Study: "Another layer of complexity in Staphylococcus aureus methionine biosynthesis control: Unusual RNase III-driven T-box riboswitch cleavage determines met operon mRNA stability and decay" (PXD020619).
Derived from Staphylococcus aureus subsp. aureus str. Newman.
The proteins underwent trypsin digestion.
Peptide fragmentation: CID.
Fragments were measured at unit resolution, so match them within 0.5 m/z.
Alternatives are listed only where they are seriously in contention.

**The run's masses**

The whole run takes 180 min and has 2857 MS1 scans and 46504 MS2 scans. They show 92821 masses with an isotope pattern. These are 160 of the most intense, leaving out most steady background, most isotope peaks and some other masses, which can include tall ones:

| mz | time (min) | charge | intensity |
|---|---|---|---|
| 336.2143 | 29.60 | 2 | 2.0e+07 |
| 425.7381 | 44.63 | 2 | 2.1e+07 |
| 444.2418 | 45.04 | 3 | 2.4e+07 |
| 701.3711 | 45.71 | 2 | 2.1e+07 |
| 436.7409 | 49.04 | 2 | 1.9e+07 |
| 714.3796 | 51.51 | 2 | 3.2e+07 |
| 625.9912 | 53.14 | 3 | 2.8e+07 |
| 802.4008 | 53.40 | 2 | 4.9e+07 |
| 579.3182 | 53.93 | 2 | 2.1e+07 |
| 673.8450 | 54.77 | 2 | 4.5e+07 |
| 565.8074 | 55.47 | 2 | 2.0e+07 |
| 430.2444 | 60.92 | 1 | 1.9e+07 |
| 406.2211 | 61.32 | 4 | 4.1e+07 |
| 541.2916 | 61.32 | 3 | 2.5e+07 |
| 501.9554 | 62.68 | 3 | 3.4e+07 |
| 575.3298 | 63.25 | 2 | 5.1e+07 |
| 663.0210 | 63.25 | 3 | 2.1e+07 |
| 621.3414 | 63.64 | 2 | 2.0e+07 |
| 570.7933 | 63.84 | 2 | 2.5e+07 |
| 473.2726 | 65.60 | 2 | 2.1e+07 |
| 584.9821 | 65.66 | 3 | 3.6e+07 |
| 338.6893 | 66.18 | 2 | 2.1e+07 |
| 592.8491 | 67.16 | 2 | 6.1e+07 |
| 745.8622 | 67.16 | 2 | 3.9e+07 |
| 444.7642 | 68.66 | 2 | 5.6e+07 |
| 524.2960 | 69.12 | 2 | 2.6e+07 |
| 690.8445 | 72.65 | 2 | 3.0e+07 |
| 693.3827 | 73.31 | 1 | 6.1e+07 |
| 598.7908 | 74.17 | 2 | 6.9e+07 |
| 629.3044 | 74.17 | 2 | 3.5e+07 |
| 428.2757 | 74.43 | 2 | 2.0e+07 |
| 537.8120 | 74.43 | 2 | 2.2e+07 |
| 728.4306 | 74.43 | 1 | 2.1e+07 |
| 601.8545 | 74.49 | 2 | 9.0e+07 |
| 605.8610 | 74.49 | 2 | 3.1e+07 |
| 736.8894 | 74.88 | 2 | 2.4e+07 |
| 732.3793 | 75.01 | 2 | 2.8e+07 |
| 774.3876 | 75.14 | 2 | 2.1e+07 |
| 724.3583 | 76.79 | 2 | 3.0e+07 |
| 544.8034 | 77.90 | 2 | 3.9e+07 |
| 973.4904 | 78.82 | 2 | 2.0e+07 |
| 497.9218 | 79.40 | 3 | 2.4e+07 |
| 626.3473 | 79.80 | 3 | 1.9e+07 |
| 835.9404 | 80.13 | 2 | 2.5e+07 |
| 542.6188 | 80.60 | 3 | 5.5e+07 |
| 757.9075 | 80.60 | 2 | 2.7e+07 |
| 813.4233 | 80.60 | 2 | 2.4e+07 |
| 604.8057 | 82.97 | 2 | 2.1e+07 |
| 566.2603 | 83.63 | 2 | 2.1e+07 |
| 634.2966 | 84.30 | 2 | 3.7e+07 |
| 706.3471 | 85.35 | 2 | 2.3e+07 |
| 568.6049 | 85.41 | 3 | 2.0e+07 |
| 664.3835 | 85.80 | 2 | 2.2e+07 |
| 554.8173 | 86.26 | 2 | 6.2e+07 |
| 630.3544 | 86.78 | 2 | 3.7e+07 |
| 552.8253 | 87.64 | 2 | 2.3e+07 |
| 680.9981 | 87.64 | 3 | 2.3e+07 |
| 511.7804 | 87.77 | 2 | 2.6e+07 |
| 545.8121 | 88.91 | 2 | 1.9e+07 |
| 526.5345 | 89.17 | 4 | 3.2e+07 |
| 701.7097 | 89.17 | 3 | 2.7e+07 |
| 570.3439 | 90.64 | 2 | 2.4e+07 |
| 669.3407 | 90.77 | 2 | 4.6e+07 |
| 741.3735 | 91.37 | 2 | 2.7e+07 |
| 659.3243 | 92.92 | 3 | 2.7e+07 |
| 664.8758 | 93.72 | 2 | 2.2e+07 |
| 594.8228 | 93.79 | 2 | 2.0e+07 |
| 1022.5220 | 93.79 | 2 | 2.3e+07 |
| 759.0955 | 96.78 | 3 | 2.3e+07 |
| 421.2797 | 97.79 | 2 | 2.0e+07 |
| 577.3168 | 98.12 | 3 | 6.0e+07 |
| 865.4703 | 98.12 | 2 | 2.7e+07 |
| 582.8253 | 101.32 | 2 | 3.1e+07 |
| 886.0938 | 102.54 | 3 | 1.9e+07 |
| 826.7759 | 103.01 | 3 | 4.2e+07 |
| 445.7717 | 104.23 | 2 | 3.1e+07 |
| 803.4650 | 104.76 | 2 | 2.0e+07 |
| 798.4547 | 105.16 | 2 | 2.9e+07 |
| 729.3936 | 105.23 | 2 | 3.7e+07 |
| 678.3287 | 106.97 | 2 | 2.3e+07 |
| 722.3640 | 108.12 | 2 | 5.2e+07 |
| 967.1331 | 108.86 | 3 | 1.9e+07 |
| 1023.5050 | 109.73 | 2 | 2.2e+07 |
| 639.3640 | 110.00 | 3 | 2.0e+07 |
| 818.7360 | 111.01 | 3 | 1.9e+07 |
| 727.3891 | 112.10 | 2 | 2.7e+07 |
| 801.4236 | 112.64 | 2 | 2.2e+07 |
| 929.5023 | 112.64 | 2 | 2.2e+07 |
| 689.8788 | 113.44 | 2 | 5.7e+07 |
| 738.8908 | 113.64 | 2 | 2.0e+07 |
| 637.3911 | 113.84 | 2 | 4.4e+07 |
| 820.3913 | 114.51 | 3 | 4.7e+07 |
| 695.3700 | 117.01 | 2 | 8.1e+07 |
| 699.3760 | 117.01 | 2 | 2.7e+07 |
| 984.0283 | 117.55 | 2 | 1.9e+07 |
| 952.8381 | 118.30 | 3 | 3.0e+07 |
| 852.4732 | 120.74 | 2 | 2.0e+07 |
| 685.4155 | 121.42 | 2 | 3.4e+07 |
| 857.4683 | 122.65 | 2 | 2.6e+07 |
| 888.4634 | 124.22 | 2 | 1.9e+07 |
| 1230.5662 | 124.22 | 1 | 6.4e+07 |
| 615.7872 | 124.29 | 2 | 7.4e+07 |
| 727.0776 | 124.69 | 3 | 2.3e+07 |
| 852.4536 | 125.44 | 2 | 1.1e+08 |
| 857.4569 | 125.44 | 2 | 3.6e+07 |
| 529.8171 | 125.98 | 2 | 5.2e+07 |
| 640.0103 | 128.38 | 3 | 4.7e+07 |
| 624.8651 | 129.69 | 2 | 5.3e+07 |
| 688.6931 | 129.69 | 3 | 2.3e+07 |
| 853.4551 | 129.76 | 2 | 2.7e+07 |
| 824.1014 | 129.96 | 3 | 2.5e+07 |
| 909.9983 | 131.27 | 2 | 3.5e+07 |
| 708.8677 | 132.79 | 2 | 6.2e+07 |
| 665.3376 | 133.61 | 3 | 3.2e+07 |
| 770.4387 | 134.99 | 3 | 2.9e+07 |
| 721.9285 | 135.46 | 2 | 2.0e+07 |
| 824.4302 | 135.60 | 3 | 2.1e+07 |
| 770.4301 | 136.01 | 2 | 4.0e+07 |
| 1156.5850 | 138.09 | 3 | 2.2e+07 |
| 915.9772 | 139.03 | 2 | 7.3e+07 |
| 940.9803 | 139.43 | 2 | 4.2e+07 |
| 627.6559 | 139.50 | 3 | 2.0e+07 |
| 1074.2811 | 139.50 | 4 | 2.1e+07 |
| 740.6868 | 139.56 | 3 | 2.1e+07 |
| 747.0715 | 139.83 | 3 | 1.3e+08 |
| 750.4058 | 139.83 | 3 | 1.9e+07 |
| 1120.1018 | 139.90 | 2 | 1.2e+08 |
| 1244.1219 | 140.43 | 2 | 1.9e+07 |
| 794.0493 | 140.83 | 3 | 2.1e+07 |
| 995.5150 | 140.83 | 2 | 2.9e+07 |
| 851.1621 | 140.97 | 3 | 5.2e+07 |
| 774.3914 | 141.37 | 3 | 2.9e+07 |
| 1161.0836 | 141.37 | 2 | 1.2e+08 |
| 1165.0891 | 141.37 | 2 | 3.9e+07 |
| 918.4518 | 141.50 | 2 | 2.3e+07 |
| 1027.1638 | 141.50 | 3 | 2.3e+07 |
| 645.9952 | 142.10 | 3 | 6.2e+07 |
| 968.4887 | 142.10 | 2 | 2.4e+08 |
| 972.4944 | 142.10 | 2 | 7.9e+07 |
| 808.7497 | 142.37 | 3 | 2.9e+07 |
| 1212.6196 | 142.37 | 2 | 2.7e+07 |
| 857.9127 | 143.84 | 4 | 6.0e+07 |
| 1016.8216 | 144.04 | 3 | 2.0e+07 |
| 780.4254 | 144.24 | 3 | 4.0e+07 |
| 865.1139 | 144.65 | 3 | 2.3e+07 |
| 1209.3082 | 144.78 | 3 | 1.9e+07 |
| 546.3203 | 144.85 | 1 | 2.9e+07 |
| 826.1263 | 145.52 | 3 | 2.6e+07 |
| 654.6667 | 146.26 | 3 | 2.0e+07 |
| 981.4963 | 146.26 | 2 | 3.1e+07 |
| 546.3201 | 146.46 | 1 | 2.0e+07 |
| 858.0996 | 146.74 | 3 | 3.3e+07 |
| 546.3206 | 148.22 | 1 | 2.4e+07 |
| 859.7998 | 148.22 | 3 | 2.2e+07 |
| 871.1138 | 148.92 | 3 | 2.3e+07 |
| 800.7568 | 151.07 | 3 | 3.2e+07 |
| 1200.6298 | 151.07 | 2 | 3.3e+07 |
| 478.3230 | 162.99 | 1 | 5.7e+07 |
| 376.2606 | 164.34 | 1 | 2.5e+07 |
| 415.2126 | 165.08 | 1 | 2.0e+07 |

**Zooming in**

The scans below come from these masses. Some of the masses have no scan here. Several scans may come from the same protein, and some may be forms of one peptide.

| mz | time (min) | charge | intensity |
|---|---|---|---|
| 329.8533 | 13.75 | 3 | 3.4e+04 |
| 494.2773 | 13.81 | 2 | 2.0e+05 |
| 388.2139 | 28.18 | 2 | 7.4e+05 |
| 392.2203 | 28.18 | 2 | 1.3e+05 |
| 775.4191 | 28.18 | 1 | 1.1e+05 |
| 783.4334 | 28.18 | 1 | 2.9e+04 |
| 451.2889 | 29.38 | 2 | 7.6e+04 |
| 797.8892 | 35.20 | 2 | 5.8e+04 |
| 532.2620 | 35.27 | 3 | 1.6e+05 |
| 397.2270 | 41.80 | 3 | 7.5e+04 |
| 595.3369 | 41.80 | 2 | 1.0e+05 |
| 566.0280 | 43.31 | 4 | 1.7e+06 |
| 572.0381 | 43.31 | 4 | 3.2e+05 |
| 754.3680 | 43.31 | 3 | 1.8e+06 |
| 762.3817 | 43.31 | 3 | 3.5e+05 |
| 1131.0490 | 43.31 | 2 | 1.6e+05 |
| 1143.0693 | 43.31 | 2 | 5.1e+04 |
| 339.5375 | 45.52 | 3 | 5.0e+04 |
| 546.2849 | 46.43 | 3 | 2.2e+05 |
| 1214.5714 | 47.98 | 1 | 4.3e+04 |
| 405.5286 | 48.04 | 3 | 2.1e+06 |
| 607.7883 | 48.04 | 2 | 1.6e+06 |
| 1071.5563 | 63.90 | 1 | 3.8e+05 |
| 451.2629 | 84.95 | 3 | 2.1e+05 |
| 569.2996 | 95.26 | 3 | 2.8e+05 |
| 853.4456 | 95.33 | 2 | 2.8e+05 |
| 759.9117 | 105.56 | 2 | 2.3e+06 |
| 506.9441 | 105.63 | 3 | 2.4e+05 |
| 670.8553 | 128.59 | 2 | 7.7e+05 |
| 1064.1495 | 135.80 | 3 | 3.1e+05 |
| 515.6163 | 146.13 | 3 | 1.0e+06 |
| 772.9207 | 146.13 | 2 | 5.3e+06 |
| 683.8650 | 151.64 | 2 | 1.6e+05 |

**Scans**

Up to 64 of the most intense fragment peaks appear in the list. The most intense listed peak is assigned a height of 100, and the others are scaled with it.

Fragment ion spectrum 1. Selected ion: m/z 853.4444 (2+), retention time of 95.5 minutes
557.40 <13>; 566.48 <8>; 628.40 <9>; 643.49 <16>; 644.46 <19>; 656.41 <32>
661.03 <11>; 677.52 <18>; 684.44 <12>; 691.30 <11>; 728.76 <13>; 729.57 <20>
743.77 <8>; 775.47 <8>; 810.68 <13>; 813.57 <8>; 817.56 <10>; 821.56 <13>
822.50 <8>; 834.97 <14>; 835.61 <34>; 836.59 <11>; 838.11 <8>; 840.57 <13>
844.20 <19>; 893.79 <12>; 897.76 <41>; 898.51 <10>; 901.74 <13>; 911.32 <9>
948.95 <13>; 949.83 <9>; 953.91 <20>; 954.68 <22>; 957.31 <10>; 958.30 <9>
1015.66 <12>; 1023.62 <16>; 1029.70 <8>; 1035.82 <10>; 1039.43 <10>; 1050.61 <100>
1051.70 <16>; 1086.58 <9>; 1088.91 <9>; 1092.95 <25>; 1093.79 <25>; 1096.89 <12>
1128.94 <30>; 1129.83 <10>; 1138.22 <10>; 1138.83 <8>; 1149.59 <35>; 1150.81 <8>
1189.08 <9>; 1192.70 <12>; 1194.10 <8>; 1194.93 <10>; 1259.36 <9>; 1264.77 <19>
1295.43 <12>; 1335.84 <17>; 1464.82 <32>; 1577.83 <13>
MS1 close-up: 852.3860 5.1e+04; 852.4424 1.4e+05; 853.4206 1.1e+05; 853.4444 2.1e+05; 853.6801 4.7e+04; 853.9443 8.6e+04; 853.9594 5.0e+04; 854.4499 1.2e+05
Peptide call: KIEADVPIYYYGFK
Probability correct: 99%
Could also be: none found
Explained peaks:
677.52  y5
840.57  y6
1050.61  y8
1149.59  y9
1264.77  y10
1335.84  y11
1464.82  y12
1577.83  y13
557.40  b5
656.41  b6
1029.70  b9
1192.70  b10
566.48  y9-18(2+)
628.40  a6
1051.70  y8+i

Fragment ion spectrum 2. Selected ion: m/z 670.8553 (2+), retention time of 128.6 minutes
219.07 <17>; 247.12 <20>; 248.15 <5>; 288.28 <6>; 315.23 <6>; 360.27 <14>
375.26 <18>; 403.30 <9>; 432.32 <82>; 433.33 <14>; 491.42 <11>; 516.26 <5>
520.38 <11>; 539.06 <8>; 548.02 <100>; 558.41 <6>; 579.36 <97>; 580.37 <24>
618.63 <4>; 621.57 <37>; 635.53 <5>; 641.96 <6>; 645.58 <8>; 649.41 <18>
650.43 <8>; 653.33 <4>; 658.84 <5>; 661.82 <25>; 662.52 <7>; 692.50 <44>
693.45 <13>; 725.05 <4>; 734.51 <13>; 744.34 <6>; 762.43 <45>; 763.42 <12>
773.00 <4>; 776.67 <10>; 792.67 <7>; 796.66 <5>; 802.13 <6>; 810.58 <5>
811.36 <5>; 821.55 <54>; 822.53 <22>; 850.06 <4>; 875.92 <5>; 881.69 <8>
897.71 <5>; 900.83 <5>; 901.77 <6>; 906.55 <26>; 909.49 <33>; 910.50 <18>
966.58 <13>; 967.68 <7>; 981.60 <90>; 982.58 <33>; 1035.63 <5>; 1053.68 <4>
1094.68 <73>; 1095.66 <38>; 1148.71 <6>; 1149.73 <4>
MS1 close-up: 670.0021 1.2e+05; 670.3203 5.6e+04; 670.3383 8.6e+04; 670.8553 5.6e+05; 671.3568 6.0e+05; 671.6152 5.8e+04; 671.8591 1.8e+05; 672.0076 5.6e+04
Peptide call: VFLC(cam)EIFGSIR
Probability correct: 99%
Could also be: none found
Explained peaks:
288.28  y2
375.26  y3
432.32  y4
579.36  y5
692.50  y6
821.55  y7
981.60  y8
491.42  y8(2+)
1094.68  y9
548.02  y9(2+)
621.57  y10(2+)
247.12  b2
360.27  b3
520.38  b4
649.41  b5
762.43  b6
909.49  b7
966.58  b8
1053.68  b9
744.34  b6-18
1035.63  b9-18
1148.71  b10-18
219.07  a2
661.82  parent-18(2+)
433.33  y4+i
580.37  y5+i
650.43  b5+i
693.45  y6+i
763.42  b6+i
822.53  y7+i
910.50  b7+i
967.68  b8+i
982.58  y8+i
1095.66  y9+i
1149.73  b10-18+i

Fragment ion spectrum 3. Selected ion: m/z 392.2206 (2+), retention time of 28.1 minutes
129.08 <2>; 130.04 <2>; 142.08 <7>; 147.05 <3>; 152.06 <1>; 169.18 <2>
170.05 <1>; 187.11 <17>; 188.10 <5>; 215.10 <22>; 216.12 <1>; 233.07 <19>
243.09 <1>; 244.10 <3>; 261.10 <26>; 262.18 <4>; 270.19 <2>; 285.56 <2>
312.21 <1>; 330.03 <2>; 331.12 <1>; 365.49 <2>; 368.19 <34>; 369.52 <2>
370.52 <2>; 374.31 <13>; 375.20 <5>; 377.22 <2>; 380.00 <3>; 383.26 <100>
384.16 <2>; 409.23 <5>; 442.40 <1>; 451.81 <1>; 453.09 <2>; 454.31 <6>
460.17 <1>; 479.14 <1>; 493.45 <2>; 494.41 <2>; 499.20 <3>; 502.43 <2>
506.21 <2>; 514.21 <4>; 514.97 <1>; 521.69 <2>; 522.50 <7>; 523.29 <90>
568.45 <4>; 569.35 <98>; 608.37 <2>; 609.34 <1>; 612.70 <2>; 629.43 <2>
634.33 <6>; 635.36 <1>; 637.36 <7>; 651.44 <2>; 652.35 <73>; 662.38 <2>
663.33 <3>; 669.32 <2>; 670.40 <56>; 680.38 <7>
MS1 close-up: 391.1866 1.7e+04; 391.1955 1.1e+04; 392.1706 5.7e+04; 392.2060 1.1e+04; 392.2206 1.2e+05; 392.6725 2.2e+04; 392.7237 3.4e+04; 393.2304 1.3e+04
Peptide call: ITDAIDK(+8)
Probability correct: 99%
Could also be: none found
Explained peaks:
454.31  y4
569.35  y5
670.40  y6
215.10  b2
514.21  b5
187.11  a2

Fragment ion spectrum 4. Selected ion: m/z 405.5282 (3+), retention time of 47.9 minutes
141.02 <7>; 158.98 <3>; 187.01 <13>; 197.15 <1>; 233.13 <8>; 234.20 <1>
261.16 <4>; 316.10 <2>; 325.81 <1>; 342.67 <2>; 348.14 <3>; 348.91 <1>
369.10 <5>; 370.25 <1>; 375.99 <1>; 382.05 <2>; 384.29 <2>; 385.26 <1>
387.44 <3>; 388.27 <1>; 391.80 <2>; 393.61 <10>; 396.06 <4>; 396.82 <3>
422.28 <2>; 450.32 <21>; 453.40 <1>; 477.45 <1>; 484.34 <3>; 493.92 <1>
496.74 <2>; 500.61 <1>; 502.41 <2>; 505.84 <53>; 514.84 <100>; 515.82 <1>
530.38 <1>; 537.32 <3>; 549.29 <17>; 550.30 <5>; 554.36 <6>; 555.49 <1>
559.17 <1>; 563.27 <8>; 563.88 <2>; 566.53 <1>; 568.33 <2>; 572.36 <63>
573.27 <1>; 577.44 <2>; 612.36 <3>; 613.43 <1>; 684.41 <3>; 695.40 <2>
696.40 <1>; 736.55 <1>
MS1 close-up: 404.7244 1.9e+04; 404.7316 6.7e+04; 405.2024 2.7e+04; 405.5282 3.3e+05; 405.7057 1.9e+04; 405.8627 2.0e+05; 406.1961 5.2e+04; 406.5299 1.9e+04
Peptide call: ADESKFDQFK
Probability correct: 99%
Could also be: none found
Explained peaks:
422.28  y3
537.32  y4
684.41  y5
342.67  y5(2+)
450.32  y7(2+)
514.84  y8(2+)
572.36  y9(2+)
187.01  b2
505.84  y8-18(2+)

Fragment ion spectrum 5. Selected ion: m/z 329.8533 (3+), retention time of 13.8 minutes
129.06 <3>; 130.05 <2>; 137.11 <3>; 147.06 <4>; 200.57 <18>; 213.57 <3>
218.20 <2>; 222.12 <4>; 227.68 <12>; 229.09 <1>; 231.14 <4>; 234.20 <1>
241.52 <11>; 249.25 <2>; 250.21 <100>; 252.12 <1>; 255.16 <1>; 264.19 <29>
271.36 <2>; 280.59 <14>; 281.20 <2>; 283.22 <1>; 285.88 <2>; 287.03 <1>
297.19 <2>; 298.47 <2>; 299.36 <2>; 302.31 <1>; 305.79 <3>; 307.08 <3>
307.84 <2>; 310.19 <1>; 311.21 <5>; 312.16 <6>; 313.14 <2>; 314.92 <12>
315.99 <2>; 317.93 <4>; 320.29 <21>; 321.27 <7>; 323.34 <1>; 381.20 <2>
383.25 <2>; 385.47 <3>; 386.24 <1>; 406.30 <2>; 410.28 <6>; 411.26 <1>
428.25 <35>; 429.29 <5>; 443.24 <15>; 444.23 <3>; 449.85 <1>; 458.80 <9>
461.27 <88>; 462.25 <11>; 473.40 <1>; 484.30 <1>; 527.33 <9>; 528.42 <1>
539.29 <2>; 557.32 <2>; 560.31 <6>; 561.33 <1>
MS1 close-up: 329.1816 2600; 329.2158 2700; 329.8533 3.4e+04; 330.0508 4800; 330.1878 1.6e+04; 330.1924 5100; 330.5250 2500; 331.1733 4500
Peptide call: AKEVVENAK
Probability correct: 99%
Could also be: none found
Explained peaks:
147.06  y1
218.20  y2
461.27  y4
231.14  y4(2+)
560.31  y5
280.59  y5(2+)
458.80  y8(2+)
428.25  b4
527.33  b5
264.19  b5(2+)
443.24  y4-18
311.21  b3-18
312.16  b3-17
410.28  b4-18
411.26  b4-18+i
429.29  b4+i
462.25  y4+i
528.42  b5+i
561.33  y5+i

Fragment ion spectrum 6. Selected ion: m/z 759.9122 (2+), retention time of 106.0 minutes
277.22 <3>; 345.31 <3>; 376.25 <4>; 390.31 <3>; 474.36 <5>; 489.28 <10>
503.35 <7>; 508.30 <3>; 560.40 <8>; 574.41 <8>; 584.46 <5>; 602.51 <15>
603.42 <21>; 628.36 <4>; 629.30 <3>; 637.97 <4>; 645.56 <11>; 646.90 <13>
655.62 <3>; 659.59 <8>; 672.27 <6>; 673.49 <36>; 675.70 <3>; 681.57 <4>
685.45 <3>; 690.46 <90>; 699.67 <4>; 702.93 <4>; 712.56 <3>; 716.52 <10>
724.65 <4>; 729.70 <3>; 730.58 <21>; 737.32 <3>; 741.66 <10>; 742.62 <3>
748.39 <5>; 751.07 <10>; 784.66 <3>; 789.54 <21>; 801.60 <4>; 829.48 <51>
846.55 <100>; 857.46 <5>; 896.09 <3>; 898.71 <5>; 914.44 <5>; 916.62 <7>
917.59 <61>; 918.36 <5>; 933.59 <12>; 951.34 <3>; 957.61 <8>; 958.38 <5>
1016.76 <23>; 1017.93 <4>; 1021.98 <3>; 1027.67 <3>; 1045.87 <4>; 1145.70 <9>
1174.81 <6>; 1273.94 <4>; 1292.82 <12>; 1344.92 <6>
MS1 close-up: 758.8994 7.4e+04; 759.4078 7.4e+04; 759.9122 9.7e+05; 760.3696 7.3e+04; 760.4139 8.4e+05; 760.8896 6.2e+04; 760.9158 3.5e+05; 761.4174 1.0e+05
Peptide call: ILFEVAGVSEEVAR
Probability correct: 99%
Could also be: none found
Explained peaks:
345.31  y3
474.36  y4
603.42  y5
690.46  y6
789.54  y7
846.55  y8
917.59  y9
1016.76  y10
1145.70  y11
1292.82  y12
646.90  y12(2+)
503.35  b4
602.51  b5
673.49  b6
730.58  b7
916.62  b9
1174.81  b11
1344.92  b13
584.46  b5-18
655.62  b6-18
712.56  b7-18
898.71  b9-18
1027.67  b10-18
574.41  a5
645.56  a6
801.60  a8
829.48  b8 or y8-17
751.07  parent-18(2+)
1017.93  y10+i

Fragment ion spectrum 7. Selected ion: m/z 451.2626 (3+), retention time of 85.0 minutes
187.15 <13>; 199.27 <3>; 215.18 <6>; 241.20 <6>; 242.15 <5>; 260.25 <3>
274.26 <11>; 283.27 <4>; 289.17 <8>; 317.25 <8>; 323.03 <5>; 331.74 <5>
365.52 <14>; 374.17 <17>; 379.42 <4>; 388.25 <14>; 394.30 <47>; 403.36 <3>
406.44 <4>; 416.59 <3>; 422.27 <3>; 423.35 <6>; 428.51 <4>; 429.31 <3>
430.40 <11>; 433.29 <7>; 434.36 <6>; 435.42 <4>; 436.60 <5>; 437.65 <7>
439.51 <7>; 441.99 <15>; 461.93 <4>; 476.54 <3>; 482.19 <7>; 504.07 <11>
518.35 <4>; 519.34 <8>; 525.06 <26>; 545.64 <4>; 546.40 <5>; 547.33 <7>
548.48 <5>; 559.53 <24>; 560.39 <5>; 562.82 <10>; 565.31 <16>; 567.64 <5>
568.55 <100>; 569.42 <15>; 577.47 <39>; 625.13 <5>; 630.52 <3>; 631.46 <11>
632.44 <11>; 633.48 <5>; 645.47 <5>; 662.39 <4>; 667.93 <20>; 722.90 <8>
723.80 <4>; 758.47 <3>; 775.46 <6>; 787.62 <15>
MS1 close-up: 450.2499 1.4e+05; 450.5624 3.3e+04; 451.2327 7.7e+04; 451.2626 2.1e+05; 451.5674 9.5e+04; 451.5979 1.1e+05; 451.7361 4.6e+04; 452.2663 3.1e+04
Peptide call: QGHLEPIFILGK
Probability correct: 99%
Could also be: none found
Explained peaks:
317.25  y3
430.40  y4
577.47  y5
289.17  y5(2+)
787.62  y7
394.30  y7(2+)
565.31  b5
662.39  b6
331.74  b6(2+)
775.46  b7
388.25  b7(2+)
461.93  b8(2+)
518.35  b9(2+)
187.15  y2-17
559.53  y5-18
547.33  b5-18

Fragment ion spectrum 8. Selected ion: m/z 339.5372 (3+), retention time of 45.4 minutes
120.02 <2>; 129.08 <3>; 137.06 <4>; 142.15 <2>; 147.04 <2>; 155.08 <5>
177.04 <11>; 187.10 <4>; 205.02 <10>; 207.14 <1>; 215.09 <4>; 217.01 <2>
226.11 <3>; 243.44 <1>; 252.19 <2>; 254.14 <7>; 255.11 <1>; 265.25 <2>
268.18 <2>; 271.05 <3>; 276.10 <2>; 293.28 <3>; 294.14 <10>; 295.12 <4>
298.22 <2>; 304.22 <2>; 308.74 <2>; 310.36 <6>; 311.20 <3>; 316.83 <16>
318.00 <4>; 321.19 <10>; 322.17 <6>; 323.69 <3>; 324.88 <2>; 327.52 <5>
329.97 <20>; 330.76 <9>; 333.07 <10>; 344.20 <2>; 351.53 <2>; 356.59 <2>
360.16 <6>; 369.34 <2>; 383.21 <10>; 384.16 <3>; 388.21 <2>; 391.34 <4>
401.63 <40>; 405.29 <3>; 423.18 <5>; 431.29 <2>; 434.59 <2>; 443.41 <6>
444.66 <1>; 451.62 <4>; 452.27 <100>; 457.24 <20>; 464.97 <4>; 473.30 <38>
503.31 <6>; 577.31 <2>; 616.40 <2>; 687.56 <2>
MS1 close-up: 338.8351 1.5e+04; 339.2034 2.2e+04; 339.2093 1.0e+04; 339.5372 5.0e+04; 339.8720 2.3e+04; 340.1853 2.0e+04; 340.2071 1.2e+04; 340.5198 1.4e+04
Peptide call: ITDAIDKLK
Probability correct: 99%
Could also be: none found
Explained peaks:
503.31  y4
687.56  y6
401.63  y7(2+)
452.27  y8(2+)
215.09  b2
329.97  b3
129.08  y1-18
383.21  b4-18
187.10  a2
384.16  b4-18+i

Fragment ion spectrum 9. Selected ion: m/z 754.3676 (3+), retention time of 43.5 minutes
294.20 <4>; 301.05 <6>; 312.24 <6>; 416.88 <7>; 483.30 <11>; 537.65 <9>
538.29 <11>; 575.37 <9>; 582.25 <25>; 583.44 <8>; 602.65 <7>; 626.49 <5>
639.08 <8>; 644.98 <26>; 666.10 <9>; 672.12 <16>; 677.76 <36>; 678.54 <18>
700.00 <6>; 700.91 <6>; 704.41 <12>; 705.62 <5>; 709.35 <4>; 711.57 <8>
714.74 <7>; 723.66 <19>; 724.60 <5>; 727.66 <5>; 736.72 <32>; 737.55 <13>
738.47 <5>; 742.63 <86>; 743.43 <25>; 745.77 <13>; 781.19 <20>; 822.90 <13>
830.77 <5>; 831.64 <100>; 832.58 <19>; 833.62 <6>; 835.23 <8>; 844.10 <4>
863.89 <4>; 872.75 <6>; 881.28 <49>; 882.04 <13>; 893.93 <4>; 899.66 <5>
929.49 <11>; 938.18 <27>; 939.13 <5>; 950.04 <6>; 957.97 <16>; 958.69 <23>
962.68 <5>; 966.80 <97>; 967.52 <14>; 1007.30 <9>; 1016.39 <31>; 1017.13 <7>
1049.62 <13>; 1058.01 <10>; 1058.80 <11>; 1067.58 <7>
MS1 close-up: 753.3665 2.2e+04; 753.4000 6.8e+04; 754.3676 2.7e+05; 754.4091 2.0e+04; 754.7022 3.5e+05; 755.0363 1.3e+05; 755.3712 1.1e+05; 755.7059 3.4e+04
Peptide call: ETVGNVTDNKELEKEGQQDK
Probability correct: 99%
Could also be: none found
Explained peaks:
575.37  y5
704.41  y6
416.88  y7(2+)
723.66  y12(2+)
781.19  y13(2+)
831.64  y14(2+)
881.28  y15(2+)
938.18  y16(2+)
966.80  y17(2+)
644.98  y17(3+)
1016.39  y18(2+)
677.76  y18(3+)
711.57  y19(3+)
844.10  b15(2+)
312.24  b3-18
483.30  b5-18
582.25  b6-18 or b16(3+)

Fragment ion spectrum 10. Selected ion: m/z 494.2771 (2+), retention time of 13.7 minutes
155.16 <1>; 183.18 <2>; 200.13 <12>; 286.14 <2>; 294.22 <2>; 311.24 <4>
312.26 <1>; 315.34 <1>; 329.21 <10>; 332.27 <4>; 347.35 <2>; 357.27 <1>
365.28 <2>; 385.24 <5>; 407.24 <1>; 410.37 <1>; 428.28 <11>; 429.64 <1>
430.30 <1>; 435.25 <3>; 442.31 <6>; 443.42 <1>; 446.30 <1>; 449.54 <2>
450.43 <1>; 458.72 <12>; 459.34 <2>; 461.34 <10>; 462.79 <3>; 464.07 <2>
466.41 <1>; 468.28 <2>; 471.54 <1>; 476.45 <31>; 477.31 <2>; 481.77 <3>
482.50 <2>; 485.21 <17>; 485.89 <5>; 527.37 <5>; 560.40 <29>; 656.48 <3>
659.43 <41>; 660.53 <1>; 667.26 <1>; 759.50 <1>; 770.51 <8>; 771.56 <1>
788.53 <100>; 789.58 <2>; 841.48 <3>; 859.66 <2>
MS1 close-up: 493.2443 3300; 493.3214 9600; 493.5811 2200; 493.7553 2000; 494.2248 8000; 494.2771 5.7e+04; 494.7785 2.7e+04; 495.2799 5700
Same neutral mass as scan 5, at another charge and at about the same time. The peaks in common include scan 5's b4, b5, y4, y5 and y8(2+).
Peptide call: AKEVVENAK
Probability correct: 99%
Could also be: none found
Explained peaks:
332.27  y3
461.34  y4
560.40  y5
659.43  y6
788.53  y7
458.72  y8(2+)
200.13  b2
329.21  b3
428.28  b4
527.37  b5
656.48  b6
841.48  b8
183.18  b2-17
311.24  b3-18
485.21  parent-18(2+)
660.53  y6+i
789.58  y7+i

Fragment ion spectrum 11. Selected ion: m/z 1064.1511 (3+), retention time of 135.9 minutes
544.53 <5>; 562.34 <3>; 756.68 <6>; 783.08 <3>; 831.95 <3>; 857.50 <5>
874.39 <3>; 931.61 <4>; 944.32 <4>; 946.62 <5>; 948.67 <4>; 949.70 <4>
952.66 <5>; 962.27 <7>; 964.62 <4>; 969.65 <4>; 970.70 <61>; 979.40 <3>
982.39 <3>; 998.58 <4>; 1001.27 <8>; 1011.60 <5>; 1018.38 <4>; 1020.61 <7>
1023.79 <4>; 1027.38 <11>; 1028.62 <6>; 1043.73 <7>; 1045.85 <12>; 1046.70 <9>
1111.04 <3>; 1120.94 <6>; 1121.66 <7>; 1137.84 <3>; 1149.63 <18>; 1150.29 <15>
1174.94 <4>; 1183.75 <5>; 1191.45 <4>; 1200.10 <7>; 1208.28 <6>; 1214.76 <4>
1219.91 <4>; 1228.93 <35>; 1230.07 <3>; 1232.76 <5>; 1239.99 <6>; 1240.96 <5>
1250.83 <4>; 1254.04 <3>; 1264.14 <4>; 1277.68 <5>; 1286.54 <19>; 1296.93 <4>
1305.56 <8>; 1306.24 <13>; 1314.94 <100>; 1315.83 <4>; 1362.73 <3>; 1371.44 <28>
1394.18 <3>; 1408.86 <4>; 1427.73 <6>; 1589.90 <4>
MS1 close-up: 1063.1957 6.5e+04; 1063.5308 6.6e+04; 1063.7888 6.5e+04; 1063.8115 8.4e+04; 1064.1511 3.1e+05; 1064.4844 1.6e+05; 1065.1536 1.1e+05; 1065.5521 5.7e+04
Peptide call: TSFLIGDGTGMGLPESDYFAFEAC(cam)EYRR with an M+1 precursor
Probability correct: 90%
Could also be: none found
Explained peaks:
970.70  y15(2+)
1027.38  y16(2+)
1120.94  y18(2+)
1149.63  y19(2+)
1200.10  y20(2+)
1228.93  y21(2+)
1286.54  y22(2+)
1314.94  y23(2+)
1371.44  y24(2+)
1427.73  y25(2+)
562.34  b5
874.39  b9-18

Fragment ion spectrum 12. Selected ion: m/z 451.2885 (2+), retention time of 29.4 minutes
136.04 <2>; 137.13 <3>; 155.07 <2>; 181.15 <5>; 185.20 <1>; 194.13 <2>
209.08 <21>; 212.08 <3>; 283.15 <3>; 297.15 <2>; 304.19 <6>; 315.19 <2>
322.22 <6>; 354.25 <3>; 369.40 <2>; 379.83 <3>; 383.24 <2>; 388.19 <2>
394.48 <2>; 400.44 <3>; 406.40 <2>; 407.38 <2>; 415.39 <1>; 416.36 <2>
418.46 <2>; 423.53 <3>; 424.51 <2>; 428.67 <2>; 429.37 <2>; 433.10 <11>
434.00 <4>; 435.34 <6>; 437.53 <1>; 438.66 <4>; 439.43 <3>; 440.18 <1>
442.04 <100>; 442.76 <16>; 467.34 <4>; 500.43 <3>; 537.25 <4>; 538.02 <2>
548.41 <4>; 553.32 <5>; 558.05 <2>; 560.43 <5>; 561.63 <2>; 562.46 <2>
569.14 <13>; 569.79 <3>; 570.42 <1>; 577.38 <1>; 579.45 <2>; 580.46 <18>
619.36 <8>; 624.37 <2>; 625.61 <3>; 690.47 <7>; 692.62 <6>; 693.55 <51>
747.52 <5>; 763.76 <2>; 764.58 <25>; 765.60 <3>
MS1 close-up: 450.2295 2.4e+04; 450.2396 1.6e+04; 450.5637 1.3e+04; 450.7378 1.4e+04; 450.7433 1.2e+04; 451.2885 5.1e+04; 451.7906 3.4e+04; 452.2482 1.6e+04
Peptide call: HAIILAAGK(+8)
Probability correct: 99%
Could also be: none found
Explained peaks:
283.15  y3
354.25  y4
467.34  y5
580.46  y6
693.55  y7
764.58  y8
209.08  b2
322.22  b3
435.34  b4
548.41  b5
619.36  b6
690.47  b7
137.13  y1-18
304.19  b3-18
181.15  a2
442.04  parent-18(2+)
765.60  y8+i

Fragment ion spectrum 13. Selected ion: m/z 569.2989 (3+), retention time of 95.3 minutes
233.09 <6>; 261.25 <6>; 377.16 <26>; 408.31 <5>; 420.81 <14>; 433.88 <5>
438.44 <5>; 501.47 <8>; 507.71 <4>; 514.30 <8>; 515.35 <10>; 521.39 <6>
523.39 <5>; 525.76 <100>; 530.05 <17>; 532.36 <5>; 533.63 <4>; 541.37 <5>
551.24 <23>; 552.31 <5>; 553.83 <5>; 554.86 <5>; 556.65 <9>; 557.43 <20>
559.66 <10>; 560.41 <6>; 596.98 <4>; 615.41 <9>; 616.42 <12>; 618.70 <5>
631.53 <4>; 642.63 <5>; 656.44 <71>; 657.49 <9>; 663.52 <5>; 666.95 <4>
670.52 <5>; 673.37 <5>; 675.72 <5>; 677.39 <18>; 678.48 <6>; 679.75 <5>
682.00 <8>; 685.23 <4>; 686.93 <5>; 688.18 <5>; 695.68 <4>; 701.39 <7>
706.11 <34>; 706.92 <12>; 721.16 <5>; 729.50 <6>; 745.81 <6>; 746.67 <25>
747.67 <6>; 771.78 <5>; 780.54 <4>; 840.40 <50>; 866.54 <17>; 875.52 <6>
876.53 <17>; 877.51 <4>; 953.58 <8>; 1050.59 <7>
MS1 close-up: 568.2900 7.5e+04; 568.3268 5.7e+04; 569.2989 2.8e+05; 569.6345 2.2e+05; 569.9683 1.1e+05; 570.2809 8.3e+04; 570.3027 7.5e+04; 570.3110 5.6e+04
The same neutral mass as scan 1, in a different charge state and at about the same time. The peaks in common include scan 1's b5, b6, y5, y6 and y8.
Peptide call: KIEADVPIYYYGFK
Probability correct: 99%
Could also be: none found
Explained peaks:
514.30  y4
677.39  y5
840.40  y6
420.81  y6(2+)
953.58  y7
1050.59  y8
525.76  y8(2+)
557.43  b5
656.44  b6
377.16  b7(2+)
866.54  b8
433.88  b8(2+)
515.35  b9(2+)
596.98  b10(2+)
657.49  b6+i

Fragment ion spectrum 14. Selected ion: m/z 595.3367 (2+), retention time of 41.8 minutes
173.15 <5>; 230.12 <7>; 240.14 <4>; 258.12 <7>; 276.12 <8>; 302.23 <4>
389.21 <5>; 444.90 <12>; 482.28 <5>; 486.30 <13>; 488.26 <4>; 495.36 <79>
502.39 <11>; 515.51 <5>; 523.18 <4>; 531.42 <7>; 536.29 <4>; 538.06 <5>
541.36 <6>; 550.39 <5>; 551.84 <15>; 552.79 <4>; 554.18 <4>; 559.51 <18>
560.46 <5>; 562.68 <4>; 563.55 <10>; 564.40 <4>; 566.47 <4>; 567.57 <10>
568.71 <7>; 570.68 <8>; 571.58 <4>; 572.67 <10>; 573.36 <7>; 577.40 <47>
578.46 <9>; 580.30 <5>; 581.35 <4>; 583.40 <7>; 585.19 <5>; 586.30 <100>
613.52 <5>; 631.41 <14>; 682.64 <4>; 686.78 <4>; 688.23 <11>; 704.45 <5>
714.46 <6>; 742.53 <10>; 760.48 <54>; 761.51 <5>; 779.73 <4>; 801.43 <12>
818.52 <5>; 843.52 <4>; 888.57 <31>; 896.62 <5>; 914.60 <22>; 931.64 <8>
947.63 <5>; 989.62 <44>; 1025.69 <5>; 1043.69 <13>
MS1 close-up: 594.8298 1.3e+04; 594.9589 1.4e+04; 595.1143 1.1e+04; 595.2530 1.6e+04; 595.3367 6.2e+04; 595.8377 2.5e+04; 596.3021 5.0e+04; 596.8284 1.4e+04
Peptide call: SLTKEELIEK
Probability correct: 99%
Could also be: none found
Explained peaks:
276.12  y2
389.21  y3
502.39  y4
631.41  y5
760.48  y6
888.57  y7
444.90  y7(2+)
989.62  y8
495.36  y8(2+)
551.84  y9(2+)
302.23  b3
559.51  b5
801.43  b7
914.60  b8
1043.69  b9
258.12  y2-18
613.52  y5-18
742.53  y6-18
486.30  y8-18(2+)
541.36  b5-18
896.62  b8-18
1025.69  b9-18
173.15  a2
531.42  a5
586.30  parent-18(2+)
560.46  b5+i
761.51  y6+i

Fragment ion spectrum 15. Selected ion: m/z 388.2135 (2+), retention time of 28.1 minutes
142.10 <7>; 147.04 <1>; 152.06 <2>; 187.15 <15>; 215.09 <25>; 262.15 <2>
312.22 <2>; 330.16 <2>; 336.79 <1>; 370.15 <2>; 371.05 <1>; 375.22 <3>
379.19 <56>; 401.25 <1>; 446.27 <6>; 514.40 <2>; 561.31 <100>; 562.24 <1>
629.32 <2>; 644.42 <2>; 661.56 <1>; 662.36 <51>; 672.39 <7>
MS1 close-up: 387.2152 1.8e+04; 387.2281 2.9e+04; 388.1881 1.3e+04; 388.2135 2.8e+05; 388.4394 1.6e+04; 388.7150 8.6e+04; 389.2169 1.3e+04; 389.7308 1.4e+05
Against scan 3, this peptide measures about 8.01 Da lighter. The peaks in common include scan 3's b2 and b5. Moved by the same mass: scan 3's y4 to 446.27, y5 to 561.31, y6 to 662.36.
Peptide call: ITDAIDK
Probability correct: 99%
Could also be: none found
Explained peaks:
262.15  y2
375.22  y3
446.27  y4
561.31  y5
662.36  y6
215.09  b2
330.16  b3
401.25  b4
514.40  b5
629.32  b6
644.42  y6-18
187.15  a2
379.19  parent-18(2+)
562.24  y5+i

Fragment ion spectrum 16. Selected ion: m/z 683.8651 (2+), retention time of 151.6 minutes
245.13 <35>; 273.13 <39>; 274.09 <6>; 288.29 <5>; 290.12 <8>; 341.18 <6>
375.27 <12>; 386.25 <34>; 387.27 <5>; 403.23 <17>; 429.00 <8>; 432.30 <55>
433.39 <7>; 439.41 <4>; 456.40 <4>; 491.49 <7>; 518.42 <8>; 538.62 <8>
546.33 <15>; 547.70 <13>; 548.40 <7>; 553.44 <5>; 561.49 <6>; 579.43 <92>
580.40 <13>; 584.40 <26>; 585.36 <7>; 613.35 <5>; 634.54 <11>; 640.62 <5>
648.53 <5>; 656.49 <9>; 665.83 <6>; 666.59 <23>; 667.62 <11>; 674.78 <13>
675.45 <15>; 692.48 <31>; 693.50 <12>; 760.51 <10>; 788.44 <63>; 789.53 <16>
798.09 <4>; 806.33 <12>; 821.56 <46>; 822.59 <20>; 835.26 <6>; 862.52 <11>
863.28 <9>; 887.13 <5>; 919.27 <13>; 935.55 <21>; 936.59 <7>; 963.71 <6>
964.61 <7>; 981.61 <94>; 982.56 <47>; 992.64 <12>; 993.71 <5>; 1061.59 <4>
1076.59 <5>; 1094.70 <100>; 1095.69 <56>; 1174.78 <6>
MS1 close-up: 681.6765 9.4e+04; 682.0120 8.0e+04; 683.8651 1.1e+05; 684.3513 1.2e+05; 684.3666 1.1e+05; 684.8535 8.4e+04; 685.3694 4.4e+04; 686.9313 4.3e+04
Relative to scan 2, the neutral mass is about 26.02 Da heavier. Shared peaks include scan 2's y3, y4, y5, y6, y7, y8, y8(2+) and y9. Moved by the same mass: that scan's b2 to 273.13, b3 to 386.25, b4 to 546.33, b6 to 788.44, b7 to 935.55.
Peptide call: (+26)-VFLC(cam)EIFGSIR
Probability correct: 85%
Could also be: none found
Explained peaks:
288.29  y2
375.27  y3
432.30  y4
579.43  y5
692.48  y6
821.56  y7
981.61  y8
491.49  y8(2+)
1094.70  y9
273.13  b2
386.25  b3
546.33  b4
788.44  b6
935.55  b7
992.64  b8
561.49  y5-18
1076.59  y9-18
1061.59  b9-18
1174.78  b10-18
245.13  a2
518.42  a4
760.51  a6
674.78  parent-18(2+)
387.27  b3+i
433.39  y4+i
580.40  y5+i
693.50  y6+i
789.53  b6+i
822.59  y7+i
936.59  b7+i
982.56  y8+i
993.71  b8+i
1095.69  y9+i

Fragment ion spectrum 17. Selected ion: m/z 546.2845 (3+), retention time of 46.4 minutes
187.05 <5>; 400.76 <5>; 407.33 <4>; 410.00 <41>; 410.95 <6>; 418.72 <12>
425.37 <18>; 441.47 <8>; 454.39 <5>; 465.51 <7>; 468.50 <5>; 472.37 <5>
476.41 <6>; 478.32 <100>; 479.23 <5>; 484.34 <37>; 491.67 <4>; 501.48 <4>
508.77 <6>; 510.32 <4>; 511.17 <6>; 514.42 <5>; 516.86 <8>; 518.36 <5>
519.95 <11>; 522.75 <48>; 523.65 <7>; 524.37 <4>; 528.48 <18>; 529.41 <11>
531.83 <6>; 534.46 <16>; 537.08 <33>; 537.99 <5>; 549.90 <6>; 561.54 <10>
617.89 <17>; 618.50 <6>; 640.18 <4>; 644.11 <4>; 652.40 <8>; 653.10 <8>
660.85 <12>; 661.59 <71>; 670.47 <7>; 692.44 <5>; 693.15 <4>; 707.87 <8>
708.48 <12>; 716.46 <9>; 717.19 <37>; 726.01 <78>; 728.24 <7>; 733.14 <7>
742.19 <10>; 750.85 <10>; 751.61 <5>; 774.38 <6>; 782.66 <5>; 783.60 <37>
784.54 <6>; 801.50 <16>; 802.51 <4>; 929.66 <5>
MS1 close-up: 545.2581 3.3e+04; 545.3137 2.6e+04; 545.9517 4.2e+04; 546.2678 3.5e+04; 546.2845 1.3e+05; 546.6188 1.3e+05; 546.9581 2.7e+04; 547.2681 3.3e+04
Compared with scan 4, the neutral mass is about 422.27 Da heavier. Shared peaks include scan 4's b2. Moved by the same mass, divided by the ion's charge: scan 4's y7(2+) to 661.59 (y11(2+) here), y8(2+) to 726.01 (y12(2+) here), y9(2+) to 783.60 (y13(2+) here).
Peptide call: ADESK(+8)FDQFK(+8)GNVK(+8)
Probability correct: 99%
Could also be: none found
Explained peaks:
425.37  y4
561.54  y5
708.48  y6
418.72  y7(2+)
476.41  y8(2+)
549.90  y9(2+)
617.89  y10(2+)
661.59  y11(2+)
441.47  y11(3+)
726.01  y12(2+)
484.34  y12(3+)
783.60  y13(2+)
522.75  y13(3+)
187.05  b2
801.50  b7
929.66  b8
465.51  b8(2+)
692.44  b12(2+)
742.19  b13(2+)
717.19  y12-18(2+)
802.51  b7+i

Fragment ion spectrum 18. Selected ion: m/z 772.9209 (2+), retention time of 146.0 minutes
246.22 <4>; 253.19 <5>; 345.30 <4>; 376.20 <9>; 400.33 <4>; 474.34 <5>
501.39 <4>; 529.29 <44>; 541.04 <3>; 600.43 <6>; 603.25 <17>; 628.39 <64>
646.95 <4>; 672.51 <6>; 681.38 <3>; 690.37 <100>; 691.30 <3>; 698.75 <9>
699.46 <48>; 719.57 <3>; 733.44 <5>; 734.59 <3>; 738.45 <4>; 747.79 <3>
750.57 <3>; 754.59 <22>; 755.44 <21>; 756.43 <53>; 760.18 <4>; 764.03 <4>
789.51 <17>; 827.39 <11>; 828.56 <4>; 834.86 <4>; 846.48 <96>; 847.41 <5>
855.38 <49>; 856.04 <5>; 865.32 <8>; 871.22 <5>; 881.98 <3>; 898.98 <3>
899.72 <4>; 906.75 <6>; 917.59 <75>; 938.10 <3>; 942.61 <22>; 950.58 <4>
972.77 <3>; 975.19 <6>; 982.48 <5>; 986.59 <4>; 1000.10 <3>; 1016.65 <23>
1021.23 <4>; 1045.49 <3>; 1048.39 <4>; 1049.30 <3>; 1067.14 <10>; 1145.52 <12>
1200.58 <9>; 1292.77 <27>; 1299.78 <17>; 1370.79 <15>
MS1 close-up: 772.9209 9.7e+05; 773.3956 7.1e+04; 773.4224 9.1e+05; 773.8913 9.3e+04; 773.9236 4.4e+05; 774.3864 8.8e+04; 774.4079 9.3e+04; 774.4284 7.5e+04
Against scan 6, this peptide measures about 26.02 Da heavier. The peaks in common include scan 6's y6, y7, y8, y9, y10, y11, y12 and y12(2+). Shifted by that mass: that scan's b4 to 529.29, b5 to 628.39, b6 to 699.46, b7 to 756.43, b9 to 942.61.
Peptide call: (+26)-ILFEVAGVSEEVAR
Probability correct: 90%
Could also be: none found
Explained peaks:
246.22  y2
345.30  y3
474.34  y4
603.25  y5
690.37  y6
789.51  y7
846.48  y8
917.59  y9
1016.65  y10
1145.52  y11
1292.77  y12
646.95  y12(2+)
253.19  b2
400.33  b3
529.29  b4
628.39  b5
699.46  b6
756.43  b7
855.38  b8
942.61  b9
1200.58  b11
1299.78  b12
1370.79  b13
672.51  y6-18
681.38  b6-18
738.45  b7-18
501.39  a4
600.43  a5
764.03  parent-18(2+)
691.30  y6+i
847.41  y8+i

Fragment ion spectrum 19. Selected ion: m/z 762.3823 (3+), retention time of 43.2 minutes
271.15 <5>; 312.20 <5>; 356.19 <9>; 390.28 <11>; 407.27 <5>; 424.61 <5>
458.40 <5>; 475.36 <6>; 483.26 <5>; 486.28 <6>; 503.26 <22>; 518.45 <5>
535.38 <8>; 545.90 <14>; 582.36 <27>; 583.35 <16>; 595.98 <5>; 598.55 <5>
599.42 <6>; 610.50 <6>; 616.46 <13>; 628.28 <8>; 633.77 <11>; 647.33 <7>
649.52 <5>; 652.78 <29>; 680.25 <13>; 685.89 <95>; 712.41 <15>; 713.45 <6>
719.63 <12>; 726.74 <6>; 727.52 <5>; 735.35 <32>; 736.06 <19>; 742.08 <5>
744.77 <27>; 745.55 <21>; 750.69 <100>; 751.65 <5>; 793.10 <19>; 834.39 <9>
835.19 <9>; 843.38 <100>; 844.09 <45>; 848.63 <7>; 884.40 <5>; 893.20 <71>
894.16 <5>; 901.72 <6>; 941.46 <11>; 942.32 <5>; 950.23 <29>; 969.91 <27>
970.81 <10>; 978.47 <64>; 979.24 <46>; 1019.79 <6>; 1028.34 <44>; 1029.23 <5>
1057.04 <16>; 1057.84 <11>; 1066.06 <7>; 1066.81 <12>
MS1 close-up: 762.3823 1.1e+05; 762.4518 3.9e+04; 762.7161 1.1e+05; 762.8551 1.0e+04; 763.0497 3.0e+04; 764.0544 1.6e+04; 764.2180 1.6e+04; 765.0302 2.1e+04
Against scan 9, the neutral mass is about 24.04 Da heavier. Moved by the same mass, divided by the ion's charge: scan 9's y12(2+) to 735.35, y13(2+) to 793.10, y14(2+) to 843.38, y15(2+) to 893.20, y16(2+) to 950.23.
Peptide call: ETVGNVTDNK(+8)ELEK(+8)EGQQDK(+8)
Probability correct: 99%
Could also be: none found
Explained peaks:
712.41  y6
848.63  y7
545.90  y9(2+)
610.50  y10(2+)
735.35  y12(2+)
793.10  y13(2+)
843.38  y14(2+)
893.20  y15(2+)
950.23  y16(2+)
633.77  y16(3+)
978.47  y17(2+)
652.78  y17(3+)
1028.34  y18(2+)
685.89  y18(3+)
598.55  b11(2+)
1066.06  b19(2+)
834.39  y14-18(2+)
312.20  b3-18
483.26  b5-18
582.36  b6-18
1057.04  b19-18(2+)
719.63  b13(2+) or y19(3+)
713.45  y6+i

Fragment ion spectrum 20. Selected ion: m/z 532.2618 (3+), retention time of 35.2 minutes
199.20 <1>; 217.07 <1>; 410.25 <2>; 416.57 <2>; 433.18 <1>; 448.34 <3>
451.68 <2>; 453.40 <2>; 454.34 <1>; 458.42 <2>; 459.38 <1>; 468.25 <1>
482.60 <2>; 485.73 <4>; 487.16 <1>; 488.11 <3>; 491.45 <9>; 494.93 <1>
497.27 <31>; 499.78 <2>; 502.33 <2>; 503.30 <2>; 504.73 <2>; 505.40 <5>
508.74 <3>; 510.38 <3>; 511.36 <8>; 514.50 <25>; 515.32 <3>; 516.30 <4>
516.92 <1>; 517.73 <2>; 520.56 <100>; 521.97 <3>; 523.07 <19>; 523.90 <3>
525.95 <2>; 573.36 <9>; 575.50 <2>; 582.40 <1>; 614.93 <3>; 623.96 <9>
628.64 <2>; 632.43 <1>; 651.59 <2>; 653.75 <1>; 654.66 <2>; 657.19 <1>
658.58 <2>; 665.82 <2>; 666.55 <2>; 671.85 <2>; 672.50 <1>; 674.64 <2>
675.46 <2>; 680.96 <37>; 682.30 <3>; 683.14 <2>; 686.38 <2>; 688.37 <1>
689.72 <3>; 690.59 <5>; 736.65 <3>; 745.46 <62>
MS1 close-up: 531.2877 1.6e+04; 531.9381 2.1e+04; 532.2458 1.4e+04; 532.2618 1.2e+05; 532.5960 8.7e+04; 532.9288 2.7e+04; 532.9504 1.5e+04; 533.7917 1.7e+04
Peptide call: FVKREELGGETNES
Probability correct: 99%
Could also be: none found
Explained peaks:
508.74  b9(2+)
573.36  b10(2+)
623.96  b11(2+)
680.96  b12(2+)
745.46  b13(2+)
497.27  b13(3+)
514.50  b4-17
491.45  b13-18(3+)
515.32  b4-17+i

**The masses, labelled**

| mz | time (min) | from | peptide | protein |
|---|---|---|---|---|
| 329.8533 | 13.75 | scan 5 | AKEVVENAK | SAV1625 |
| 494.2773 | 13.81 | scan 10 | AKEVVENAK | SAV1625 |
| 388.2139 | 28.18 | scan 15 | ITDAIDK | SAV1625 |
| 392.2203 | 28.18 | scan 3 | ITDAIDK(+8) | SAV1625 |
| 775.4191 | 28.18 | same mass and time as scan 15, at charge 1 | ITDAIDK | SAV1625 |
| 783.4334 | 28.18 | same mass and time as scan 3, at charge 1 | ITDAIDK(+8) | SAV1625 |
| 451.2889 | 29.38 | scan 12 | HAIILAAGK(+8) | glmU |
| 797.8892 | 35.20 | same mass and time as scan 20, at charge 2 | FVKREELGGETNES | rplP |
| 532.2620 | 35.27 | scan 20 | FVKREELGGETNES | rplP |
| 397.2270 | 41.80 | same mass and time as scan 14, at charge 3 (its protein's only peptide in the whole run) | SLTKEELIEK | mvaK1 (rests on one peptide) |
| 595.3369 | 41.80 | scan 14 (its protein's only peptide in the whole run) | SLTKEELIEK | mvaK1 (rests on one peptide) |
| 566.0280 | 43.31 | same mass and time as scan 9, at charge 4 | ETVGNVTDNKELEKEGQQDK | SAV1625 |
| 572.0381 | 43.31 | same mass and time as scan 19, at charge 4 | ETVGNVTDNK(+8)ELEK(+8)EGQQDK(+8) | SAV1625 |
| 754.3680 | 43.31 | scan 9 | ETVGNVTDNKELEKEGQQDK | SAV1625 |
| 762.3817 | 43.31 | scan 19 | ETVGNVTDNK(+8)ELEK(+8)EGQQDK(+8) | SAV1625 |
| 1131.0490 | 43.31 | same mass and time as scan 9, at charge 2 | ETVGNVTDNKELEKEGQQDK | SAV1625 |
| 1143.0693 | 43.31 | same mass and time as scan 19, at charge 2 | ETVGNVTDNK(+8)ELEK(+8)EGQQDK(+8) | SAV1625 |
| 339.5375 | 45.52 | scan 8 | ITDAIDKLK | SAV1625 |
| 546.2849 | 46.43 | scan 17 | ADESK(+8)FDQFK(+8)GNVK(+8) | SAV1625 |
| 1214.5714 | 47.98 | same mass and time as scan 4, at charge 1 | ADESKFDQFK | SAV1625 |
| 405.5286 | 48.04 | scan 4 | ADESKFDQFK | SAV1625 |
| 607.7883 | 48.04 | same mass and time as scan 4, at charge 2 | ADESKFDQFK | SAV1625 |
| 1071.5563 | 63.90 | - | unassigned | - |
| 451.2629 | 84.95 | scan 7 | QGHLEPIFILGK | NWMN_1636 |
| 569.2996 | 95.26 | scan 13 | KIEADVPIYYYGFK | murC |
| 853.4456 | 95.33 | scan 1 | KIEADVPIYYYGFK | murC |
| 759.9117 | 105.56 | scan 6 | ILFEVAGVSEEVAR | rplP |
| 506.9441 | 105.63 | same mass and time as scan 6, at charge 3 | ILFEVAGVSEEVAR | rplP |
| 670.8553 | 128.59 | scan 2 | VFLC(cam)EIFGSIR | murC |
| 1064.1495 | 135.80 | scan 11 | TSFLIGDGTGMGLPESDYFAFEAC(cam)EYRR with an M+1 precursor | murC |
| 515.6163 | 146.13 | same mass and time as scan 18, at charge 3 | (+26)-ILFEVAGVSEEVAR | rplP |
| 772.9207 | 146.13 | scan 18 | (+26)-ILFEVAGVSEEVAR | rplP |
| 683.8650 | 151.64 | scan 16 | (+26)-VFLC(cam)EIFGSIR | murC |

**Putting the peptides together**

- Scans 1, 2, 11, 13 and 16: 3 peptides of UDP-N-acetylmuramate--L-alanine ligase (murC, A6QHS3). These scans cover residues 129-156, 211-224 and 365-375 of its 437 residues.
- Scans 3, 4, 5, 8, 9, 10, 15, 17 and 19: 6 peptides of UPF0337 protein SAV1625 (SAV1625, Q99TM4). These scans cover residues 2-35, 40-48 and 51-59 of its 60 residues.
- Scans 6, 18 and 20: 2 peptides of Large ribosomal subunit protein uL16 (rplP, A6QJ85). These scans cover residues 102-115 and 131-144 of its 144 residues.